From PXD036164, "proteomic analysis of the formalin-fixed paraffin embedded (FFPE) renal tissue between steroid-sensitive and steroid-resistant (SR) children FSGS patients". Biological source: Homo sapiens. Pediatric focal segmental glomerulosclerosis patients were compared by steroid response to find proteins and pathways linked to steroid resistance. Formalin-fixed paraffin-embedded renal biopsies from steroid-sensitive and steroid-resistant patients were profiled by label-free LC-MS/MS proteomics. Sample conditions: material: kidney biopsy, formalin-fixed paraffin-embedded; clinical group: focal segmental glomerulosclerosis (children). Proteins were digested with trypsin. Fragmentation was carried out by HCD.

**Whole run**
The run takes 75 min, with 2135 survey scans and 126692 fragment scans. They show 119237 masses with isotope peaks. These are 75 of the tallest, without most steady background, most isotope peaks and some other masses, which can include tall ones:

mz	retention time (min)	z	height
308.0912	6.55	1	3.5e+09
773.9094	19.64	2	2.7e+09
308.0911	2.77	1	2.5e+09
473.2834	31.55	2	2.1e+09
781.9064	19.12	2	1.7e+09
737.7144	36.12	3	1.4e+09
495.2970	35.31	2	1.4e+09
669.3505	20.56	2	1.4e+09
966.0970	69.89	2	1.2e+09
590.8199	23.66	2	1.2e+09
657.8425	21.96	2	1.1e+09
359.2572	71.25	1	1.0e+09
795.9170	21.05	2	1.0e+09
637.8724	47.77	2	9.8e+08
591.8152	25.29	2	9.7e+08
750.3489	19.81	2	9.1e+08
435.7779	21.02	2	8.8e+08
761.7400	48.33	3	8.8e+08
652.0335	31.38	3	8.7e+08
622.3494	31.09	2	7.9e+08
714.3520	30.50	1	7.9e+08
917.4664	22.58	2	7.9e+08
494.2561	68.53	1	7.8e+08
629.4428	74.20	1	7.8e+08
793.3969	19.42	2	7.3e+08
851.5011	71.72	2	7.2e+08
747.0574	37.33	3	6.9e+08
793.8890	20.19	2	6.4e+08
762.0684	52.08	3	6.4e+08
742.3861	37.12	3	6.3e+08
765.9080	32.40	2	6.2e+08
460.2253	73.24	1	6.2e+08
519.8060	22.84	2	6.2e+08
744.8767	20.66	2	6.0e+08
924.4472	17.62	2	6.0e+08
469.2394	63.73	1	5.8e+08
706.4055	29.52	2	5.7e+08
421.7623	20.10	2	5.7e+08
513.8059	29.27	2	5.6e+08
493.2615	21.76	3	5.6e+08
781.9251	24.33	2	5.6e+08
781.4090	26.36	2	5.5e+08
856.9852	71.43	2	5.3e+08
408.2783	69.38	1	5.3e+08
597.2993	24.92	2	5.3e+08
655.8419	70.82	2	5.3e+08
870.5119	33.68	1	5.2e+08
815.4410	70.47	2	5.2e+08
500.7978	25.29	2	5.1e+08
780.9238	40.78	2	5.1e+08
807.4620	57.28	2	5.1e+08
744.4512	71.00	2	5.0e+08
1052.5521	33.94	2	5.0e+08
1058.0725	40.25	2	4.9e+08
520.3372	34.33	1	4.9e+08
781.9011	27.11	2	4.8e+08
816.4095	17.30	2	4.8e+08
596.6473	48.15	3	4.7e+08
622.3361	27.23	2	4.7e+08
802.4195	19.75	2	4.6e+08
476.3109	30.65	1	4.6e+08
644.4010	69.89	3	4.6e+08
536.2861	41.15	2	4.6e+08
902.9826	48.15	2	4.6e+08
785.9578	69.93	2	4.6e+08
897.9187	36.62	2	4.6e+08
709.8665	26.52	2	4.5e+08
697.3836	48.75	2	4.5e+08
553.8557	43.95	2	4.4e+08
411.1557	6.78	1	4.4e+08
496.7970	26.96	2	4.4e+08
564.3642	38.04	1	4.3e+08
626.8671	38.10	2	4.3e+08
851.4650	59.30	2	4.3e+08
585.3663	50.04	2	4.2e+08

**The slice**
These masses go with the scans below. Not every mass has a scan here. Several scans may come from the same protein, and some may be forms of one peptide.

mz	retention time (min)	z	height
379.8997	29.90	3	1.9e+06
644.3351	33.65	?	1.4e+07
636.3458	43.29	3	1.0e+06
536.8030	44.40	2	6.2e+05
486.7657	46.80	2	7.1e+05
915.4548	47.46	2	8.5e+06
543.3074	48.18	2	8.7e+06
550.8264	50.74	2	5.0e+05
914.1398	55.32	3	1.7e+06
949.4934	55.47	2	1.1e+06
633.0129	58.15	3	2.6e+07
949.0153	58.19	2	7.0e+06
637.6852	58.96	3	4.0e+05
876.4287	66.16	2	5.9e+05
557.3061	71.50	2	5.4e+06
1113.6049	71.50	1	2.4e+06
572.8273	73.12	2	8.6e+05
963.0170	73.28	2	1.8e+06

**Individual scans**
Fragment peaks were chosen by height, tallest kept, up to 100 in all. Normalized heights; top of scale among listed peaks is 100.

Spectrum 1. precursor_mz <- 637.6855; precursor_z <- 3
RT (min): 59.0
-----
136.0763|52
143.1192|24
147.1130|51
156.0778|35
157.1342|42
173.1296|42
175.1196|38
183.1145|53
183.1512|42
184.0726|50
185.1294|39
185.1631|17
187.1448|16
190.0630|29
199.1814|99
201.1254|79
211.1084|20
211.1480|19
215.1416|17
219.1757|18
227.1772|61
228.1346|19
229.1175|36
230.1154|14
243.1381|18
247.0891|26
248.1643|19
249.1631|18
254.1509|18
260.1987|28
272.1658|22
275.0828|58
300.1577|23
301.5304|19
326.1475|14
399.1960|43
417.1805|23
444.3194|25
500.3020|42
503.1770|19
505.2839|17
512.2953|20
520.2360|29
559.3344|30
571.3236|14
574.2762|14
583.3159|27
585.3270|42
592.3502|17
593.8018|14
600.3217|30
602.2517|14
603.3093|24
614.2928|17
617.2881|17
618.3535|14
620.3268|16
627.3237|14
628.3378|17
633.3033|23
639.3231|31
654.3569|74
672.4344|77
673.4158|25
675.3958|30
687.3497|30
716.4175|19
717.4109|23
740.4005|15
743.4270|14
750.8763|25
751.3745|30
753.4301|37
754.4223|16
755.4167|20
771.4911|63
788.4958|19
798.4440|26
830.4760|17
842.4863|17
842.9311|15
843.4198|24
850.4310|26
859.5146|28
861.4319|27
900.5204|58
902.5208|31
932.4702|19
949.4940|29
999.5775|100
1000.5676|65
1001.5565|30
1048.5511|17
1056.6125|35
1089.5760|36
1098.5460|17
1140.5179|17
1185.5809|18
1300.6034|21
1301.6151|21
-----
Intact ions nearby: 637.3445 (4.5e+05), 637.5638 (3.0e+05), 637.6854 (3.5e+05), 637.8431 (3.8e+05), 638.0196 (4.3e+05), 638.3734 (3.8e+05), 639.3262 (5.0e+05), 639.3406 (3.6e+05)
Interpretation: no reliable match

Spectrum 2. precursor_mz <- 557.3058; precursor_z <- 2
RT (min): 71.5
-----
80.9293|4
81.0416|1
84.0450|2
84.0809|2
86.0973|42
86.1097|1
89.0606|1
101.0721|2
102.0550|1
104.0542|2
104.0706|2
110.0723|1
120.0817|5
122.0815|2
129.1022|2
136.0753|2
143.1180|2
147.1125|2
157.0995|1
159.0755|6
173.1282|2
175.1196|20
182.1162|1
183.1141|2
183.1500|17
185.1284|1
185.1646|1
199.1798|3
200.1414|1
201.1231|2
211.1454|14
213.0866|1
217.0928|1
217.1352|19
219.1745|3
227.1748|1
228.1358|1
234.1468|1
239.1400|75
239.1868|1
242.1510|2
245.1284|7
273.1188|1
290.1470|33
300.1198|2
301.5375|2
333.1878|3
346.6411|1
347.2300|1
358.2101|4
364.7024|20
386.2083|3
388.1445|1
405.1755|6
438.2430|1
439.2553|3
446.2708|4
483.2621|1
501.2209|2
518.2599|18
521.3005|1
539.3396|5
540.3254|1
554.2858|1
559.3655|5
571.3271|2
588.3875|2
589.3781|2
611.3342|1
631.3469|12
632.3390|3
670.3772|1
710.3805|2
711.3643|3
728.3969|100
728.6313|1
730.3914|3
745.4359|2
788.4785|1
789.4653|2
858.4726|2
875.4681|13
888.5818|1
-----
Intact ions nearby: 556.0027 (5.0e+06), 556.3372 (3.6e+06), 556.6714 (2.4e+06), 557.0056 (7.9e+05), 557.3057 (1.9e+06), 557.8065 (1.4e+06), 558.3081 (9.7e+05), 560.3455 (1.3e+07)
Interpretation: [Formyl]-LPFPIIDDR, probability 85%
Marked peaks: 175.1196: y1, 290.1470: y2, 405.1755: y3, 518.2599: y4, 631.3469: y5, 728.3969: y6, 364.7024: y6++, 875.4681: y7, 239.1400: b2, 386.2083: b3, 483.2621: b4, 273.1188: y2-NH3, 388.1445: y3-NH3, 710.3805: y6-H2O, 711.3643: y6-NH3, 211.1454: a2, 358.2101: a3, 199.1798: int(II-CO), 217.1352: int(PF-CO), 227.1748: int(II), 245.1284: int(PF), 439.2553: int(PIID), 554.2858: int(PIIDD), 86.0973: imm(L/I), 120.0817: imm(F)

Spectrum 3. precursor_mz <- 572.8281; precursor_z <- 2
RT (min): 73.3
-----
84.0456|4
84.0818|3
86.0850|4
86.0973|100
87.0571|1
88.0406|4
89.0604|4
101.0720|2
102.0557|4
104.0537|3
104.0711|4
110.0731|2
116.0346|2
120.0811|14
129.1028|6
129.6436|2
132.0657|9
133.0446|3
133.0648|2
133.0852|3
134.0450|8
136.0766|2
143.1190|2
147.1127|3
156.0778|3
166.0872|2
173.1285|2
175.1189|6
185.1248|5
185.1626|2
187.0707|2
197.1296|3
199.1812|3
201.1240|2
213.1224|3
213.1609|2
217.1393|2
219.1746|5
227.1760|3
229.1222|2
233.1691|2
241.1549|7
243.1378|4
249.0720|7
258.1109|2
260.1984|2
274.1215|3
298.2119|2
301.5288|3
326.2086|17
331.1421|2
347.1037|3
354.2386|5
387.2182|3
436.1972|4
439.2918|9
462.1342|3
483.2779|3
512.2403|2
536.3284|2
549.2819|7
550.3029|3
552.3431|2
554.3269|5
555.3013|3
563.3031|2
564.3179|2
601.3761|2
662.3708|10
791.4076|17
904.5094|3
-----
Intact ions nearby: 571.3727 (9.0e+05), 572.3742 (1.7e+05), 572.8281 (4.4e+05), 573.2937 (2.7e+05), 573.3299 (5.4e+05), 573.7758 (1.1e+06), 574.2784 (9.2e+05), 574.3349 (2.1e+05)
Interpretation: [Formyl]-VLIEILC[Carbamidomethyl]TR, probability 85%
Marked peaks: 175.1189: y1, 436.1972: y3, 549.2819: y4, 662.3708: y5, 791.4076: y6, 241.1549: b2, 354.2386: b3, 483.2779: b4, 213.1609: a2, 199.1812: int(LI-CO), 227.1760: int(LI), 274.1215: int(LC[Carbamidomethyl]), 84.0456: imm(E-H2O), 86.0973: imm(L/I), 102.0557: imm(E), 133.0446: imm(C(cam))

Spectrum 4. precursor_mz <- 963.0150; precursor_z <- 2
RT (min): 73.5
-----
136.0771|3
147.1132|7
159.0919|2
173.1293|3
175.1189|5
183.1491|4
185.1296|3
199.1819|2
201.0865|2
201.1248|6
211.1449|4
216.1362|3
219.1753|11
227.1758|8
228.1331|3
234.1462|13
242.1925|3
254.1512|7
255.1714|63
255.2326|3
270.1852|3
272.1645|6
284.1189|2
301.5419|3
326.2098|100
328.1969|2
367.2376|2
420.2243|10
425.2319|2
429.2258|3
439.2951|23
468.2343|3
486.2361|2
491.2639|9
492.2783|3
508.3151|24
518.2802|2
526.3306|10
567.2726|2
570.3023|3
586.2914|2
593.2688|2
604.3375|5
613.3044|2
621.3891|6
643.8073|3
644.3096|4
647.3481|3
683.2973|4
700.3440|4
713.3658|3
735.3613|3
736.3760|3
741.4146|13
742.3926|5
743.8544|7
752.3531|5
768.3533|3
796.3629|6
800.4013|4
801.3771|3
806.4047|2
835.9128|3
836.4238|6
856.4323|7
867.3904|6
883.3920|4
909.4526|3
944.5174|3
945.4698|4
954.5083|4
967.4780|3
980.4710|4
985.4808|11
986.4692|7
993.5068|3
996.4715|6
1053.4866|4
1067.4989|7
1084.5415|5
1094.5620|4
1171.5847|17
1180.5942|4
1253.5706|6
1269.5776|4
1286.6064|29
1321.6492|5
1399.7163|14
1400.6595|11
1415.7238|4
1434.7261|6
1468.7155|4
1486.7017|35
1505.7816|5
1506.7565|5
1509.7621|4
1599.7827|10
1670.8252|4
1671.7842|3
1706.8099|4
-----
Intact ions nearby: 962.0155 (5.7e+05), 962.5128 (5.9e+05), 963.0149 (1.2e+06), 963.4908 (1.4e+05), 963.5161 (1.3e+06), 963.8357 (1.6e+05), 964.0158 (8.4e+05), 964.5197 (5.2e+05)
Interpretation: [Formyl]-LIALSIDSVEDHLAWSK, probability 85%
Marked peaks: 147.1132: y1, 234.1462: y2, 420.2243: y3, 491.2639: y4, 604.3375: y5, 741.4146: y6, 856.4323: y7, 985.4808: y8, 1084.5415: y9, 1171.5847: y10, 586.2914: y10++, 1286.6064: y11, 643.8073: y11++, 700.3440: y12++, 1486.7017: y13, 743.8544: y13++, 1599.7827: y14, 800.4013: y14++, 1670.8252: y15, 835.9128: y15++, 255.1714: b2, 326.2098: b3, 439.2951: b4, 526.3306: b5, 1321.6492: b12, 1434.7261: b13, 1505.7816: b14, 216.1362: y2-H2O, 967.4780: y8-H2O, 1067.4989: y9-NH3, 1269.5776: y11-NH3, 1468.7155: y13-H2O, 735.3613: y13-NH3++, 508.3151: b5-H2O, 621.3891: b6-H2O, 227.1758: a2, 954.5083: precursor-NH3++, 173.1293: int(LS-CO), 185.1296: int(IA), 201.1248: int(LS), 159.0919: imm(W), 644.3096: y11++ 13C

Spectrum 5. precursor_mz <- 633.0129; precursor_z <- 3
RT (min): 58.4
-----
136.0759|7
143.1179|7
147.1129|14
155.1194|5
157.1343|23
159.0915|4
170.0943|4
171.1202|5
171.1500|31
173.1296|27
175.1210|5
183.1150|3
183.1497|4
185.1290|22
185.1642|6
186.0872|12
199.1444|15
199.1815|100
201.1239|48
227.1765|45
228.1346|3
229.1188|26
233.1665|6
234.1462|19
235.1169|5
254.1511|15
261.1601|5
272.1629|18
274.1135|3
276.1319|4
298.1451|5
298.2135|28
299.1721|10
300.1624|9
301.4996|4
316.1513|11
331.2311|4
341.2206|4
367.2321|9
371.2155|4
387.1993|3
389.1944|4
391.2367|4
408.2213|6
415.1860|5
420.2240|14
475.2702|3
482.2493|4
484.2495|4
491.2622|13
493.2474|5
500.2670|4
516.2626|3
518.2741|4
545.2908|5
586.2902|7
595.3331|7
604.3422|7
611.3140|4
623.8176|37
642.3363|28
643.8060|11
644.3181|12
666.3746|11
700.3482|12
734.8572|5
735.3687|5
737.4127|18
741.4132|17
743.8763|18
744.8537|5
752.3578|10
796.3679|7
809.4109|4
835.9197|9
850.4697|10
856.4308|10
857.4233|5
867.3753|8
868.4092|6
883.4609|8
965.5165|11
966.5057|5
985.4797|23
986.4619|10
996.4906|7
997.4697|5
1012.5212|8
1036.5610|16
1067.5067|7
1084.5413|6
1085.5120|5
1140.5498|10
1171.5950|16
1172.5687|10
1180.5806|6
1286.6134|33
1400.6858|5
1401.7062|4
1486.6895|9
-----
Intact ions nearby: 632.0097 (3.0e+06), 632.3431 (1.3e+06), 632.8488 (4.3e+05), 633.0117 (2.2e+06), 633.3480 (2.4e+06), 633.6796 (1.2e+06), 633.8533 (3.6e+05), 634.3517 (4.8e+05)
Compared with scan 4, this peptide measures about 28.00 Da lighter. Recurring here: scan 4's y9, y10, y10++, y11, y11++, y12++, y13 and y15++. Shifted by that mass: that scan's b2 to 227.1765, b3 to 298.2135.
Interpretation: LIALSIDSVEDHLAWSK, probability 99%
Marked peaks: 147.1129: y1, 234.1462: y2, 420.2240: y3, 491.2622: y4, 604.3422: y5, 741.4132: y6, 856.4308: y7, 985.4797: y8, 493.2474: y8++, 1084.5413: y9, 1171.5950: y10, 586.2902: y10++, 1286.6134: y11, 643.8060: y11++, 700.3482: y12++, 1486.6895: y13, 743.8763: y13++, 835.9197: y15++, 227.1765: b2, 298.2135: b3, 1067.5067: y9-NH3, 734.8572: y13-H2O++, 883.4609: y16-H2O++, 199.1815: a2, 254.1511: int(ALS-H2O), 272.1629: int(ALS), 316.1513: int(SID), 159.0915: imm(W)

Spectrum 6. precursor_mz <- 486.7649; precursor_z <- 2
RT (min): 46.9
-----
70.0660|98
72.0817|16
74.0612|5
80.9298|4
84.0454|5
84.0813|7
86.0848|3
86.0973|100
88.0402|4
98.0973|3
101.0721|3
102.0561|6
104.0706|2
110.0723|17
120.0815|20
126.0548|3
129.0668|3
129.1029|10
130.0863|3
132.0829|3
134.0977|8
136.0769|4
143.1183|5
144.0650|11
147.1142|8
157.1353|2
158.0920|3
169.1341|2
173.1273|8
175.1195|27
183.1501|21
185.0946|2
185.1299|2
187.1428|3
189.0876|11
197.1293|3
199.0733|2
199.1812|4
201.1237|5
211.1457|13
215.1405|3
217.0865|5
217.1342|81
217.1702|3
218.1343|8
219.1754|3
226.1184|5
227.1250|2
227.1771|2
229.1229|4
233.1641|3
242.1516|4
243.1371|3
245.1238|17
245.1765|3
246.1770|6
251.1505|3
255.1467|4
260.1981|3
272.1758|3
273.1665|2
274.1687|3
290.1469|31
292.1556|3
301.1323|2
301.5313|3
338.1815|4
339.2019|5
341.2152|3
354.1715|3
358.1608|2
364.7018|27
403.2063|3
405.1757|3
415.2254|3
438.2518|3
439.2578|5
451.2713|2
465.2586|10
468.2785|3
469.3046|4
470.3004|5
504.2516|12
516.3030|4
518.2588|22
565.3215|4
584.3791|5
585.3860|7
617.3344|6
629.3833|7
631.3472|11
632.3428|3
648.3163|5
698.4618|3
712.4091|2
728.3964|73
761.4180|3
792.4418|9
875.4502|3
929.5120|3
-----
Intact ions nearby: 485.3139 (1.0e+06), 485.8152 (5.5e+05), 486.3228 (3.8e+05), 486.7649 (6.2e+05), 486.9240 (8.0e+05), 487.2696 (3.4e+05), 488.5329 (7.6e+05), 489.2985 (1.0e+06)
Against scan 2, this peptide measures about 141.08 Da lighter. Shared peaks include scan 2's y1, y2, y3, y4, y5, y6 and y6++.
Interpretation: PFPIIDDR, probability 99%
Marked peaks: 175.1195: y1, 290.1469: y2, 405.1757: y3, 518.2588: y4, 631.3472: y5, 728.3964: y6, 364.7018: y6++, 158.0920: y1-NH3, 217.1342: a2, 183.1501: int(PI-CO), 199.1812: int(II-CO), 211.1457: int(PI), 227.1771: int(II), 439.2578: int(PIID), 70.0660: imm(P), 86.0973: imm(L/I), 88.0402: imm(D), 120.0815: imm(F)

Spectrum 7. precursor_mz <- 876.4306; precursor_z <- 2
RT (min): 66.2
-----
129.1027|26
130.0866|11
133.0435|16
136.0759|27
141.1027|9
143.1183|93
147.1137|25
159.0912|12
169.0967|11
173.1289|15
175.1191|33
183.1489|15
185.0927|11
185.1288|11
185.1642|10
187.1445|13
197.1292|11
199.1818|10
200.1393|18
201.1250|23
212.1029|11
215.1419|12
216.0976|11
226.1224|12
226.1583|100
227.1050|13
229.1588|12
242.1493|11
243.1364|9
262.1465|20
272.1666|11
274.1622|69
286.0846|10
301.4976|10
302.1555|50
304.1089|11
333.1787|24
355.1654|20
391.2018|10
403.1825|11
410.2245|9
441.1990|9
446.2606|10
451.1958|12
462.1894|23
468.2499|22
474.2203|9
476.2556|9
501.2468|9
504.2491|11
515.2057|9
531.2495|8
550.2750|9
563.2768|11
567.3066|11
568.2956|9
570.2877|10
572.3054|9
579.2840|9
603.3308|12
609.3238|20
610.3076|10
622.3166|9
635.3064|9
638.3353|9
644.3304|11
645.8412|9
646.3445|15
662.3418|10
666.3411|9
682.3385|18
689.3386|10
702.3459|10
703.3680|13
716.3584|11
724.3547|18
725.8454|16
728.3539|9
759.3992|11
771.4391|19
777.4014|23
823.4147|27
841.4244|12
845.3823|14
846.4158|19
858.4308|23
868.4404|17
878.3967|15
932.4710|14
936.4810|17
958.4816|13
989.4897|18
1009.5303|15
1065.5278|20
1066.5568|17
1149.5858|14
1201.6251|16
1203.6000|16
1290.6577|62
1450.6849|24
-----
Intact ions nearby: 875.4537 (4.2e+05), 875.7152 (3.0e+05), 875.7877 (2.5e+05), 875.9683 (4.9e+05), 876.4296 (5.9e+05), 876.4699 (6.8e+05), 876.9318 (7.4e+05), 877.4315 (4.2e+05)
Interpretation: [Carbamidomethyl]-LMC[Carbamidomethyl]PQEIVDYIADK, probability 60%; else LM[Carbamidomethyl]C[Carbamidomethyl]PQEIVDYIADK, probability 10%
Marked peaks (best match): 147.1137: y1, 333.1787: y3, 446.2606: y4, 609.3238: y5, 724.3547: y6, 823.4147: y7, 1065.5278: y9, 1290.6577: y11, 645.8412: y11++, 1450.6849: y12, 725.8454: y12++, 302.1555: b2, 462.1894: b3, 129.1027: y1-H2O, 130.0866: y1-NH3, 143.1183: a1, 274.1622: a2, 682.3385: int(PQEIVD), 133.0435: imm(C(cam)), 136.0759: imm(Y)

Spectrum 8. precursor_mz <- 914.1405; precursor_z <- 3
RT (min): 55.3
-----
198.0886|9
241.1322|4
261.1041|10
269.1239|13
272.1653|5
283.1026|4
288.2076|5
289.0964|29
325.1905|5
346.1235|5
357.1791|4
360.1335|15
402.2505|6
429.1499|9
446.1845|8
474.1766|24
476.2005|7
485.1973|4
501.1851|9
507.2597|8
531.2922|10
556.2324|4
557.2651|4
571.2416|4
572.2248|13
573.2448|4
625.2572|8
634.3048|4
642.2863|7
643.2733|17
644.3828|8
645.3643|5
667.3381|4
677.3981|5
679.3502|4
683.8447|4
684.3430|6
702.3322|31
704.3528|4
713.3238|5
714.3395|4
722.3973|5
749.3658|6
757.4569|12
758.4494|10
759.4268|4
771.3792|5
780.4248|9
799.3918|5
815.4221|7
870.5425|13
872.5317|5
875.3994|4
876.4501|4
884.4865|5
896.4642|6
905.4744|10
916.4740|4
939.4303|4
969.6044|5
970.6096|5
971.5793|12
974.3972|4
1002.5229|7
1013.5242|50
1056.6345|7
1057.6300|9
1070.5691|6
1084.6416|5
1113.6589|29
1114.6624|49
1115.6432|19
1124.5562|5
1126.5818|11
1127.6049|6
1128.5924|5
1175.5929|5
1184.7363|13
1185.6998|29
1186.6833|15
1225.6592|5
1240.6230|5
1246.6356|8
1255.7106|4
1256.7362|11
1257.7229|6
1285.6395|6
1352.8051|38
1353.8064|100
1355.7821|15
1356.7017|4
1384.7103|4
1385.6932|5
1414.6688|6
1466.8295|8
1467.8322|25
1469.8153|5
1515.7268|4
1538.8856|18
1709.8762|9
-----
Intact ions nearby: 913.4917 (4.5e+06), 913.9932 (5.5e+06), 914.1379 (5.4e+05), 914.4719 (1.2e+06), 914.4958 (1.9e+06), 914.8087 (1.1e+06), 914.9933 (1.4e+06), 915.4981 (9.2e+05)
Interpretation: unidentified

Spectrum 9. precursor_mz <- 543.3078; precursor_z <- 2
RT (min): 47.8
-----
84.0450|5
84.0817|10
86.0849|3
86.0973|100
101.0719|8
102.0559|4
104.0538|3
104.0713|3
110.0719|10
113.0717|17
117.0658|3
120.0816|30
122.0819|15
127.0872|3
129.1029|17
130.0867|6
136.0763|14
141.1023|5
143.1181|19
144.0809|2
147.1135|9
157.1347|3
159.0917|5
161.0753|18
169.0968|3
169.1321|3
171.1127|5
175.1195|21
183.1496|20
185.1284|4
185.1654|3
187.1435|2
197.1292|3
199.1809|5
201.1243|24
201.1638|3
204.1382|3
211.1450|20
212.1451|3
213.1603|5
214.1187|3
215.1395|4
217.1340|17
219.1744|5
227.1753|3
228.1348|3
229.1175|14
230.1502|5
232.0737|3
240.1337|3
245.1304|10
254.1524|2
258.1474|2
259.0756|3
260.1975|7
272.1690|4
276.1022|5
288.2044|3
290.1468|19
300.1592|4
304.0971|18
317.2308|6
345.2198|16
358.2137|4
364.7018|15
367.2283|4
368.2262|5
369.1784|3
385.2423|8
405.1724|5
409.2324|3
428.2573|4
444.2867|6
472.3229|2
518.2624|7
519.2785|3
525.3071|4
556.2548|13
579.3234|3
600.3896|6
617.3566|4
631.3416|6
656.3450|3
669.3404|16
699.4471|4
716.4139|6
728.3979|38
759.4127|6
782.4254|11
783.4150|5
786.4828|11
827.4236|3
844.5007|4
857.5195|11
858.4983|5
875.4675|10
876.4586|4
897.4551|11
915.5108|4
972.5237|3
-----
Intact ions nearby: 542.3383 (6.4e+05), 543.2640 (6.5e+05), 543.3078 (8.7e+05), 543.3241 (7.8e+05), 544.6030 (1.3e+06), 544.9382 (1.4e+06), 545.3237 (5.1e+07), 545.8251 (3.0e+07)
Against scan 2, this peptide measures about 28.00 Da lighter. Shared peaks include that scan's y1, y2, y3, y4, y5, y6, y6++ and y7. Shifted by that mass: scan 2's b2 to 211.1450, b3 to 358.2137.
Interpretation: LPFPIIDDR, probability 99%
Marked peaks: 175.1195: y1, 290.1468: y2, 405.1724: y3, 518.2624: y4, 631.3416: y5, 728.3979: y6, 364.7018: y6++, 875.4675: y7, 972.5237: y8, 211.1450: b2, 358.2137: b3, 183.1496: a2, 86.0973: imm(L/I), 120.0816: imm(F)
Probably co-isolated: DLASVQALLR, charge 2, m/z 543.32; its peaks: 229.1175: b2, 288.2044: y2, 300.1592: b3, 472.3229: y4, 786.4828: y7, 857.5195: y8

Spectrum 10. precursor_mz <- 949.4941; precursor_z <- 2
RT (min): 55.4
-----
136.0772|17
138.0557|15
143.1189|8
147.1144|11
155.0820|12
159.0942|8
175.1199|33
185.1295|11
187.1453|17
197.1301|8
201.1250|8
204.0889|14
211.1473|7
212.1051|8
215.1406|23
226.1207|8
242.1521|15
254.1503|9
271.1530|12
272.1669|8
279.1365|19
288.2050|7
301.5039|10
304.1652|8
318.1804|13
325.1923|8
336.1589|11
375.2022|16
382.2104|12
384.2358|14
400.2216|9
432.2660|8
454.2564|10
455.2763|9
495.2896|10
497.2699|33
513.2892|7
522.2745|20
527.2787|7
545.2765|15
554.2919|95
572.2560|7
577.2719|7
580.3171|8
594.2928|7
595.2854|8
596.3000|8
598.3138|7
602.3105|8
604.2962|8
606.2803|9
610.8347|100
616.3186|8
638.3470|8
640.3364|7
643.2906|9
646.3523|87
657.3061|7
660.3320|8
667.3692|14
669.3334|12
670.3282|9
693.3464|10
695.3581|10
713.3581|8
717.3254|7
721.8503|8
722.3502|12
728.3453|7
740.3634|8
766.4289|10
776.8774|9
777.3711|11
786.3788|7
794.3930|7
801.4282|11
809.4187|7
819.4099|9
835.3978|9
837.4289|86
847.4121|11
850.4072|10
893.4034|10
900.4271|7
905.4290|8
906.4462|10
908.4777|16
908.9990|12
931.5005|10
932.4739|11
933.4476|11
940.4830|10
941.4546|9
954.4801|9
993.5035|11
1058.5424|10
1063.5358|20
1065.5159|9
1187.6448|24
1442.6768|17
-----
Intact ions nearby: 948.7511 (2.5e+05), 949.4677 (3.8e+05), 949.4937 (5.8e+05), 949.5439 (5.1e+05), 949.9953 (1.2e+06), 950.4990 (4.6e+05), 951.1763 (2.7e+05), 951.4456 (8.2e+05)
Interpretation: TILQC[Trioxidation]ALNRPAFFAER, probability 90%
Marked peaks: 175.1199: y1, 304.1652: y2, 375.2022: y3, 522.2745: y4, 669.3334: y5, 837.4289: y7, 497.2699: y8++, 554.2919: y9++, 610.8347: y10++, 646.3523: y11++, 1442.6768: y12, 721.8503: y12++, 215.1406: b2, 819.4099: y7-H2O, 776.8774: y13-H2O++, 777.3711: y13-NH3++, 197.1301: b2-H2O, 187.1453: a2, 940.4830: precursor-H2O++, 185.1295: int(AL), 242.1521: int(LQ), 271.1530: int(NR), 384.2358: int(LNR), 455.2763: int(ALNR), 722.3502: y12++ 13C

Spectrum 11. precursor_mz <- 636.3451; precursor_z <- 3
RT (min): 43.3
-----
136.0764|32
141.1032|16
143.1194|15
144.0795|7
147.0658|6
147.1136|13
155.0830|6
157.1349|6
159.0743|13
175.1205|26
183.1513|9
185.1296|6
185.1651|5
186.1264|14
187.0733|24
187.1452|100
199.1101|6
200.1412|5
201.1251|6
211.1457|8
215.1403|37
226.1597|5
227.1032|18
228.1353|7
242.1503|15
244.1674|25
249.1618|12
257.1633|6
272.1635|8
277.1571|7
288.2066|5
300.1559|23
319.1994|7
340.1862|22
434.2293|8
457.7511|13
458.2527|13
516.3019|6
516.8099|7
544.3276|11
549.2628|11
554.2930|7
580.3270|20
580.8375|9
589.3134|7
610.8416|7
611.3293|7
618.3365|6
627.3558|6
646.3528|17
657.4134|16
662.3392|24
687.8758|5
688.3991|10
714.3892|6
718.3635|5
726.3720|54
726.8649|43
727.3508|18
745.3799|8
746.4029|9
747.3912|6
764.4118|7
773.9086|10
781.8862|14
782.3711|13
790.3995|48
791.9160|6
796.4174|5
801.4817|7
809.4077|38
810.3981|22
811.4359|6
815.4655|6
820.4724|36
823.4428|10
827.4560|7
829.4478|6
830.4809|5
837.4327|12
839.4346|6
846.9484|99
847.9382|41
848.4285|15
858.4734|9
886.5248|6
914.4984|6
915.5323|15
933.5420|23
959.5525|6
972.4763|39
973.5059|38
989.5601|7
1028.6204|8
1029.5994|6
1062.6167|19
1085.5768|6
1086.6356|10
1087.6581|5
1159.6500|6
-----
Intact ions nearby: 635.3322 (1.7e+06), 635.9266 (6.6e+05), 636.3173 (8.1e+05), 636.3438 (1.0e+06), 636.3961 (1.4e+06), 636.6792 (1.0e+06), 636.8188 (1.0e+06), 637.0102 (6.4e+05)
Against scan 10, this peptide measures about 9.04 Da heavier. The peaks in common include scan 10's b2, y1, y7, y9++, y10++ and y11++. Shifted by that mass, divided by the ion's charge: that scan's y12++ to 726.3720.
Interpretation: TILQC[Carbamidomethyl]ALNRPAFFAER, probability 99%
Marked peaks: 175.1205: y1, 837.4327: y7, 554.2930: y9++, 610.8416: y10++, 646.3528: y11++, 726.3720: y12++, 790.3995: y13++, 846.9484: y14++, 215.1403: b2, 781.8862: y13-NH3++, 611.3293: b11-NH3++, 187.1452: a2
Probably co-isolated: LPEIYIQLQR, charge 2, m/z 636.88; its peaks: 211.1457: b2, 544.3276: y4, 657.4134: y5, 820.4724: y6, 1159.6500: y9

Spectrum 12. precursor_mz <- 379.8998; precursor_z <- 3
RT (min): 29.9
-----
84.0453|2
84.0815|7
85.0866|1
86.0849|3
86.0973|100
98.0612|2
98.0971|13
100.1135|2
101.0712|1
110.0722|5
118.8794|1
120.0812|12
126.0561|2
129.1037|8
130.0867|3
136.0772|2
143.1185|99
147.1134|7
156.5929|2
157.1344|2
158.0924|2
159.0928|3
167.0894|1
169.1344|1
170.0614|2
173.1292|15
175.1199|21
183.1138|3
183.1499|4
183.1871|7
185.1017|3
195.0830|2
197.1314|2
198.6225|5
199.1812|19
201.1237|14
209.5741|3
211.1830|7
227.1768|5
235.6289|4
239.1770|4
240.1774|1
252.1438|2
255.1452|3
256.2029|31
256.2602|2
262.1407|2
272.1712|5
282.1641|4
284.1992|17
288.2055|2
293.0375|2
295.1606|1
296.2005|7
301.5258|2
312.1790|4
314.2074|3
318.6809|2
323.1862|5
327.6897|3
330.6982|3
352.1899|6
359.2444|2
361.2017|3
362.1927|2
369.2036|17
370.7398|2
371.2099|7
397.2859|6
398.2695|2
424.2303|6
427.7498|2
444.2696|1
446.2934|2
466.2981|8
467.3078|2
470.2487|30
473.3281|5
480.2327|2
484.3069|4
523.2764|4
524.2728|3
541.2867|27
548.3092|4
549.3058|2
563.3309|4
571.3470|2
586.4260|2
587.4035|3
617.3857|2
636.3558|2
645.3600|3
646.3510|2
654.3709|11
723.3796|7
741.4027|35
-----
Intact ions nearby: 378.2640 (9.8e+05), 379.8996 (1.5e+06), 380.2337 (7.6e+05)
Interpretation: no peptide assigned

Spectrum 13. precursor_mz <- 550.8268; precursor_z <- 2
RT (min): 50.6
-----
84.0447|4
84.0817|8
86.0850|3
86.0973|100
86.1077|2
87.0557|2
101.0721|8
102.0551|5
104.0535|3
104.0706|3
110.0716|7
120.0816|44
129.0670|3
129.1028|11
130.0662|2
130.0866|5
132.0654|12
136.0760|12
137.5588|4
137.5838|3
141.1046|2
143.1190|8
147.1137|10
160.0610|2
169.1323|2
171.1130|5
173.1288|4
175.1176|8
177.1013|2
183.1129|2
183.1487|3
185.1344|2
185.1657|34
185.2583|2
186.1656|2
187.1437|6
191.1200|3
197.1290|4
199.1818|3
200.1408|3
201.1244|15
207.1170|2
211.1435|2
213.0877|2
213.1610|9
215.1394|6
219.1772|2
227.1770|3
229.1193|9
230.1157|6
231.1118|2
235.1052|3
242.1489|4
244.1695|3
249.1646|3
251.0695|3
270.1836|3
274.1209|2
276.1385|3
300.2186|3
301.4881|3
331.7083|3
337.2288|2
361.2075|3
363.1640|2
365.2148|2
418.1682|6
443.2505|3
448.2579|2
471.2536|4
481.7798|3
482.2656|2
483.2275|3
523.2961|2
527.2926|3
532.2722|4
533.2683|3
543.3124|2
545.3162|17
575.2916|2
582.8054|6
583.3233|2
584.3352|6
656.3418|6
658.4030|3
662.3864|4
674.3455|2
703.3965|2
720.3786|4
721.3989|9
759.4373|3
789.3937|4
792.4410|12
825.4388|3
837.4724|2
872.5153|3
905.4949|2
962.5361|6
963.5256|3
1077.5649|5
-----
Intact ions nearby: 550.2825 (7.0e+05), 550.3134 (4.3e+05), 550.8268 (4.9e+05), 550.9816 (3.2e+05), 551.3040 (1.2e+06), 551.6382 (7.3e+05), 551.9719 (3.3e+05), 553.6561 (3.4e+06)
Interpretation: DLLTIPPGFK, probability 99%
Marked peaks: 147.1137: y1, 448.2579: y4, 545.3162: y5, 658.4030: y6, 759.4373: y7, 872.5153: y8, 229.1193: b2, 443.2505: b4, 129.1028: y1-H2O, 130.0866: y1-NH3, 201.1244: a2, 84.0817: imm(K-NH3), 86.0973: imm(L/I), 120.0816: imm(F)

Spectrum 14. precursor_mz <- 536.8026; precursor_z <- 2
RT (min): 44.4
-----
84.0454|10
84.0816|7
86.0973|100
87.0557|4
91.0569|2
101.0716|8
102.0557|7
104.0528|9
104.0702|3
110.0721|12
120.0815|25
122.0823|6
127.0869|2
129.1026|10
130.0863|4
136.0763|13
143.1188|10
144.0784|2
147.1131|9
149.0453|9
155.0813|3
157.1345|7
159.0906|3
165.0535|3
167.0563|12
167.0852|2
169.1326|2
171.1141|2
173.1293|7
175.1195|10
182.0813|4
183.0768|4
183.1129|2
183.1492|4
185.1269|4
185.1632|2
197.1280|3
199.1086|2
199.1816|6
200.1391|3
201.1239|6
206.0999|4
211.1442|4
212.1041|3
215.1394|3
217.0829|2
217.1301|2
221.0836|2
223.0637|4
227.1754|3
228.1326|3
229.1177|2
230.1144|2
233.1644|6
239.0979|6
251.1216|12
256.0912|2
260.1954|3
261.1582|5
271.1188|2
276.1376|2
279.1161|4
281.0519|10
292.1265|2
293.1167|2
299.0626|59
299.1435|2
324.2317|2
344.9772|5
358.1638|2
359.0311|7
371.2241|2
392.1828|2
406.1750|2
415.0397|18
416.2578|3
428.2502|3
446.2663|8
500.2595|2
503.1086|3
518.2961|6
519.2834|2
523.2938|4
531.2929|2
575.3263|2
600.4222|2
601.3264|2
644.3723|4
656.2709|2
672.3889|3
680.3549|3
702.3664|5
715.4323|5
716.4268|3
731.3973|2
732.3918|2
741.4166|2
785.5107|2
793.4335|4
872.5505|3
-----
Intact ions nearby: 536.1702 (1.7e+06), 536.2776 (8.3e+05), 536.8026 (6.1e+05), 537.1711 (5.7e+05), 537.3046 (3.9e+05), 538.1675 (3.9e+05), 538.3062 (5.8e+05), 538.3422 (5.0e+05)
Interpretation: no reliable match

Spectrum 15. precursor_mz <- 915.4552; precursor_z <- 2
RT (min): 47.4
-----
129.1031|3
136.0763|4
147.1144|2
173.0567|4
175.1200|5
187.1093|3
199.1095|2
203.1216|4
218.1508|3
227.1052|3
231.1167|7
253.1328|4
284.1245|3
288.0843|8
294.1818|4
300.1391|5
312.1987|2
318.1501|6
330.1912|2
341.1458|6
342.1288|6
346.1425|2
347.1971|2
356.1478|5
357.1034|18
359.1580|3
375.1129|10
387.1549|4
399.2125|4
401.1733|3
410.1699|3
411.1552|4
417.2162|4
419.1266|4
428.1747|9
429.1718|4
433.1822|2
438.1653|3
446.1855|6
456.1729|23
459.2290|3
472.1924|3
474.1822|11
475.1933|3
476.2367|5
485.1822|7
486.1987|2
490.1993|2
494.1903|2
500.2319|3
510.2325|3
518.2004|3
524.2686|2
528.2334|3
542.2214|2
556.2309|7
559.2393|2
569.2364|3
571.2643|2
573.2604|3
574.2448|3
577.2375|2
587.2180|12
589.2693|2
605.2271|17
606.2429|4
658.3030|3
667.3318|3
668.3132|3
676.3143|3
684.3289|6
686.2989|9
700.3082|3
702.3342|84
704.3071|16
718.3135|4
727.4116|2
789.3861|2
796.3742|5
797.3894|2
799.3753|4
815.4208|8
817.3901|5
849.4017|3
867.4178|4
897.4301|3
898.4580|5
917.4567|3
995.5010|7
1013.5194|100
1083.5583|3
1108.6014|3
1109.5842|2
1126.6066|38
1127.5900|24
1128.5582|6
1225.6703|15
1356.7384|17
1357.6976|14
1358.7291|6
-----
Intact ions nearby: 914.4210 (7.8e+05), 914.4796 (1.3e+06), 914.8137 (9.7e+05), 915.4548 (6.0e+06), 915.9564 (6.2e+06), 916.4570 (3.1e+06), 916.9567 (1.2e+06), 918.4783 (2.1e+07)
Interpretation: DGDSVMVLPTIPEEEAK, probability 99%
Marked peaks: 147.1144: y1, 218.1508: y2, 347.1971: y3, 476.2367: y4, 702.3342: y6, 815.4208: y7, 1013.5194: y9, 1126.6066: y10, 1225.6703: y11, 173.0567: b2, 288.0843: b3, 375.1129: b4, 474.1822: b5, 605.2271: b6, 817.3901: b8, 1128.5582: b11, 129.1031: y1-H2O, 684.3289: y6-H2O, 898.4580: y8-H2O, 995.5010: y9-H2O, 1108.6014: y10-H2O, 1109.5842: y10-NH3, 357.1034: b4-H2O, 456.1729: b5-H2O, 587.2180: b6-H2O, 799.3753: b8-H2O, 789.3861: a8, 187.1093: int(SV), 199.1095: int(PT), 203.1216: int(VM-CO), 227.1052: int(PE), 231.1167: int(VM), 300.1391: int(SVM-H2O), 318.1501: int(SVM), 356.1478: int(PEE), 359.1580: int(GDSV), 417.2162: int(SVMV), 556.2309: int(PEEEA), 667.3318: int(PTIPEE)

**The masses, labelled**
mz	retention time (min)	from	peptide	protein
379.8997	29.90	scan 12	unassigned	-
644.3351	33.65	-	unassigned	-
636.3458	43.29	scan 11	TILQC[Carbamidomethyl]ALNRPAFFAER	ANXA7
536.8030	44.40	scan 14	unassigned	-
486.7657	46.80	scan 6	PFPIIDDR	PRDX6
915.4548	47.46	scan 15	DGDSVMVLPTIPEEEAK	PRDX6
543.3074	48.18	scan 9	LPFPIIDDR	PRDX6
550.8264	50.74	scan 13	DLLTIPPGFK	SKIC2
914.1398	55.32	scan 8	unassigned	-
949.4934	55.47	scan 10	TILQC[Trioxidation]ALNRPAFFAER	ANXA7
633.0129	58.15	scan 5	LIALSIDSVEDHLAWSK	PRDX6
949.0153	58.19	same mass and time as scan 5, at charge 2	LIALSIDSVEDHLAWSK	PRDX6
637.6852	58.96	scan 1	unassigned	-
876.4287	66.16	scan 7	[Carbamidomethyl]-LMC[Carbamidomethyl]PQEIVDYIADK (uncertain)	NDUFAB1, if the peptide is right
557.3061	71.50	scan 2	[Formyl]-LPFPIIDDR	PRDX6
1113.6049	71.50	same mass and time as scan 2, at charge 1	[Formyl]-LPFPIIDDR	PRDX6
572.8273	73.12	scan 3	[Formyl]-VLIEILC[Carbamidomethyl]TR	ANXA7
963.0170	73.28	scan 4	[Formyl]-LIALSIDSVEDHLAWSK	PRDX6

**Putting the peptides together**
- Scans 2, 4, 5, 6, 9 and 15: 4 peptides of Peroxiredoxin-6 (PRDX6, P30041). These scans cover residues 68-84, 98-106 and 183-199 of its 224 residues.
- Scans 3, 10 and 11: 2 peptides of Annexin A7 (ANXA7, P20073). These scans cover residues 279-287 and 409-424 of its 488 residues.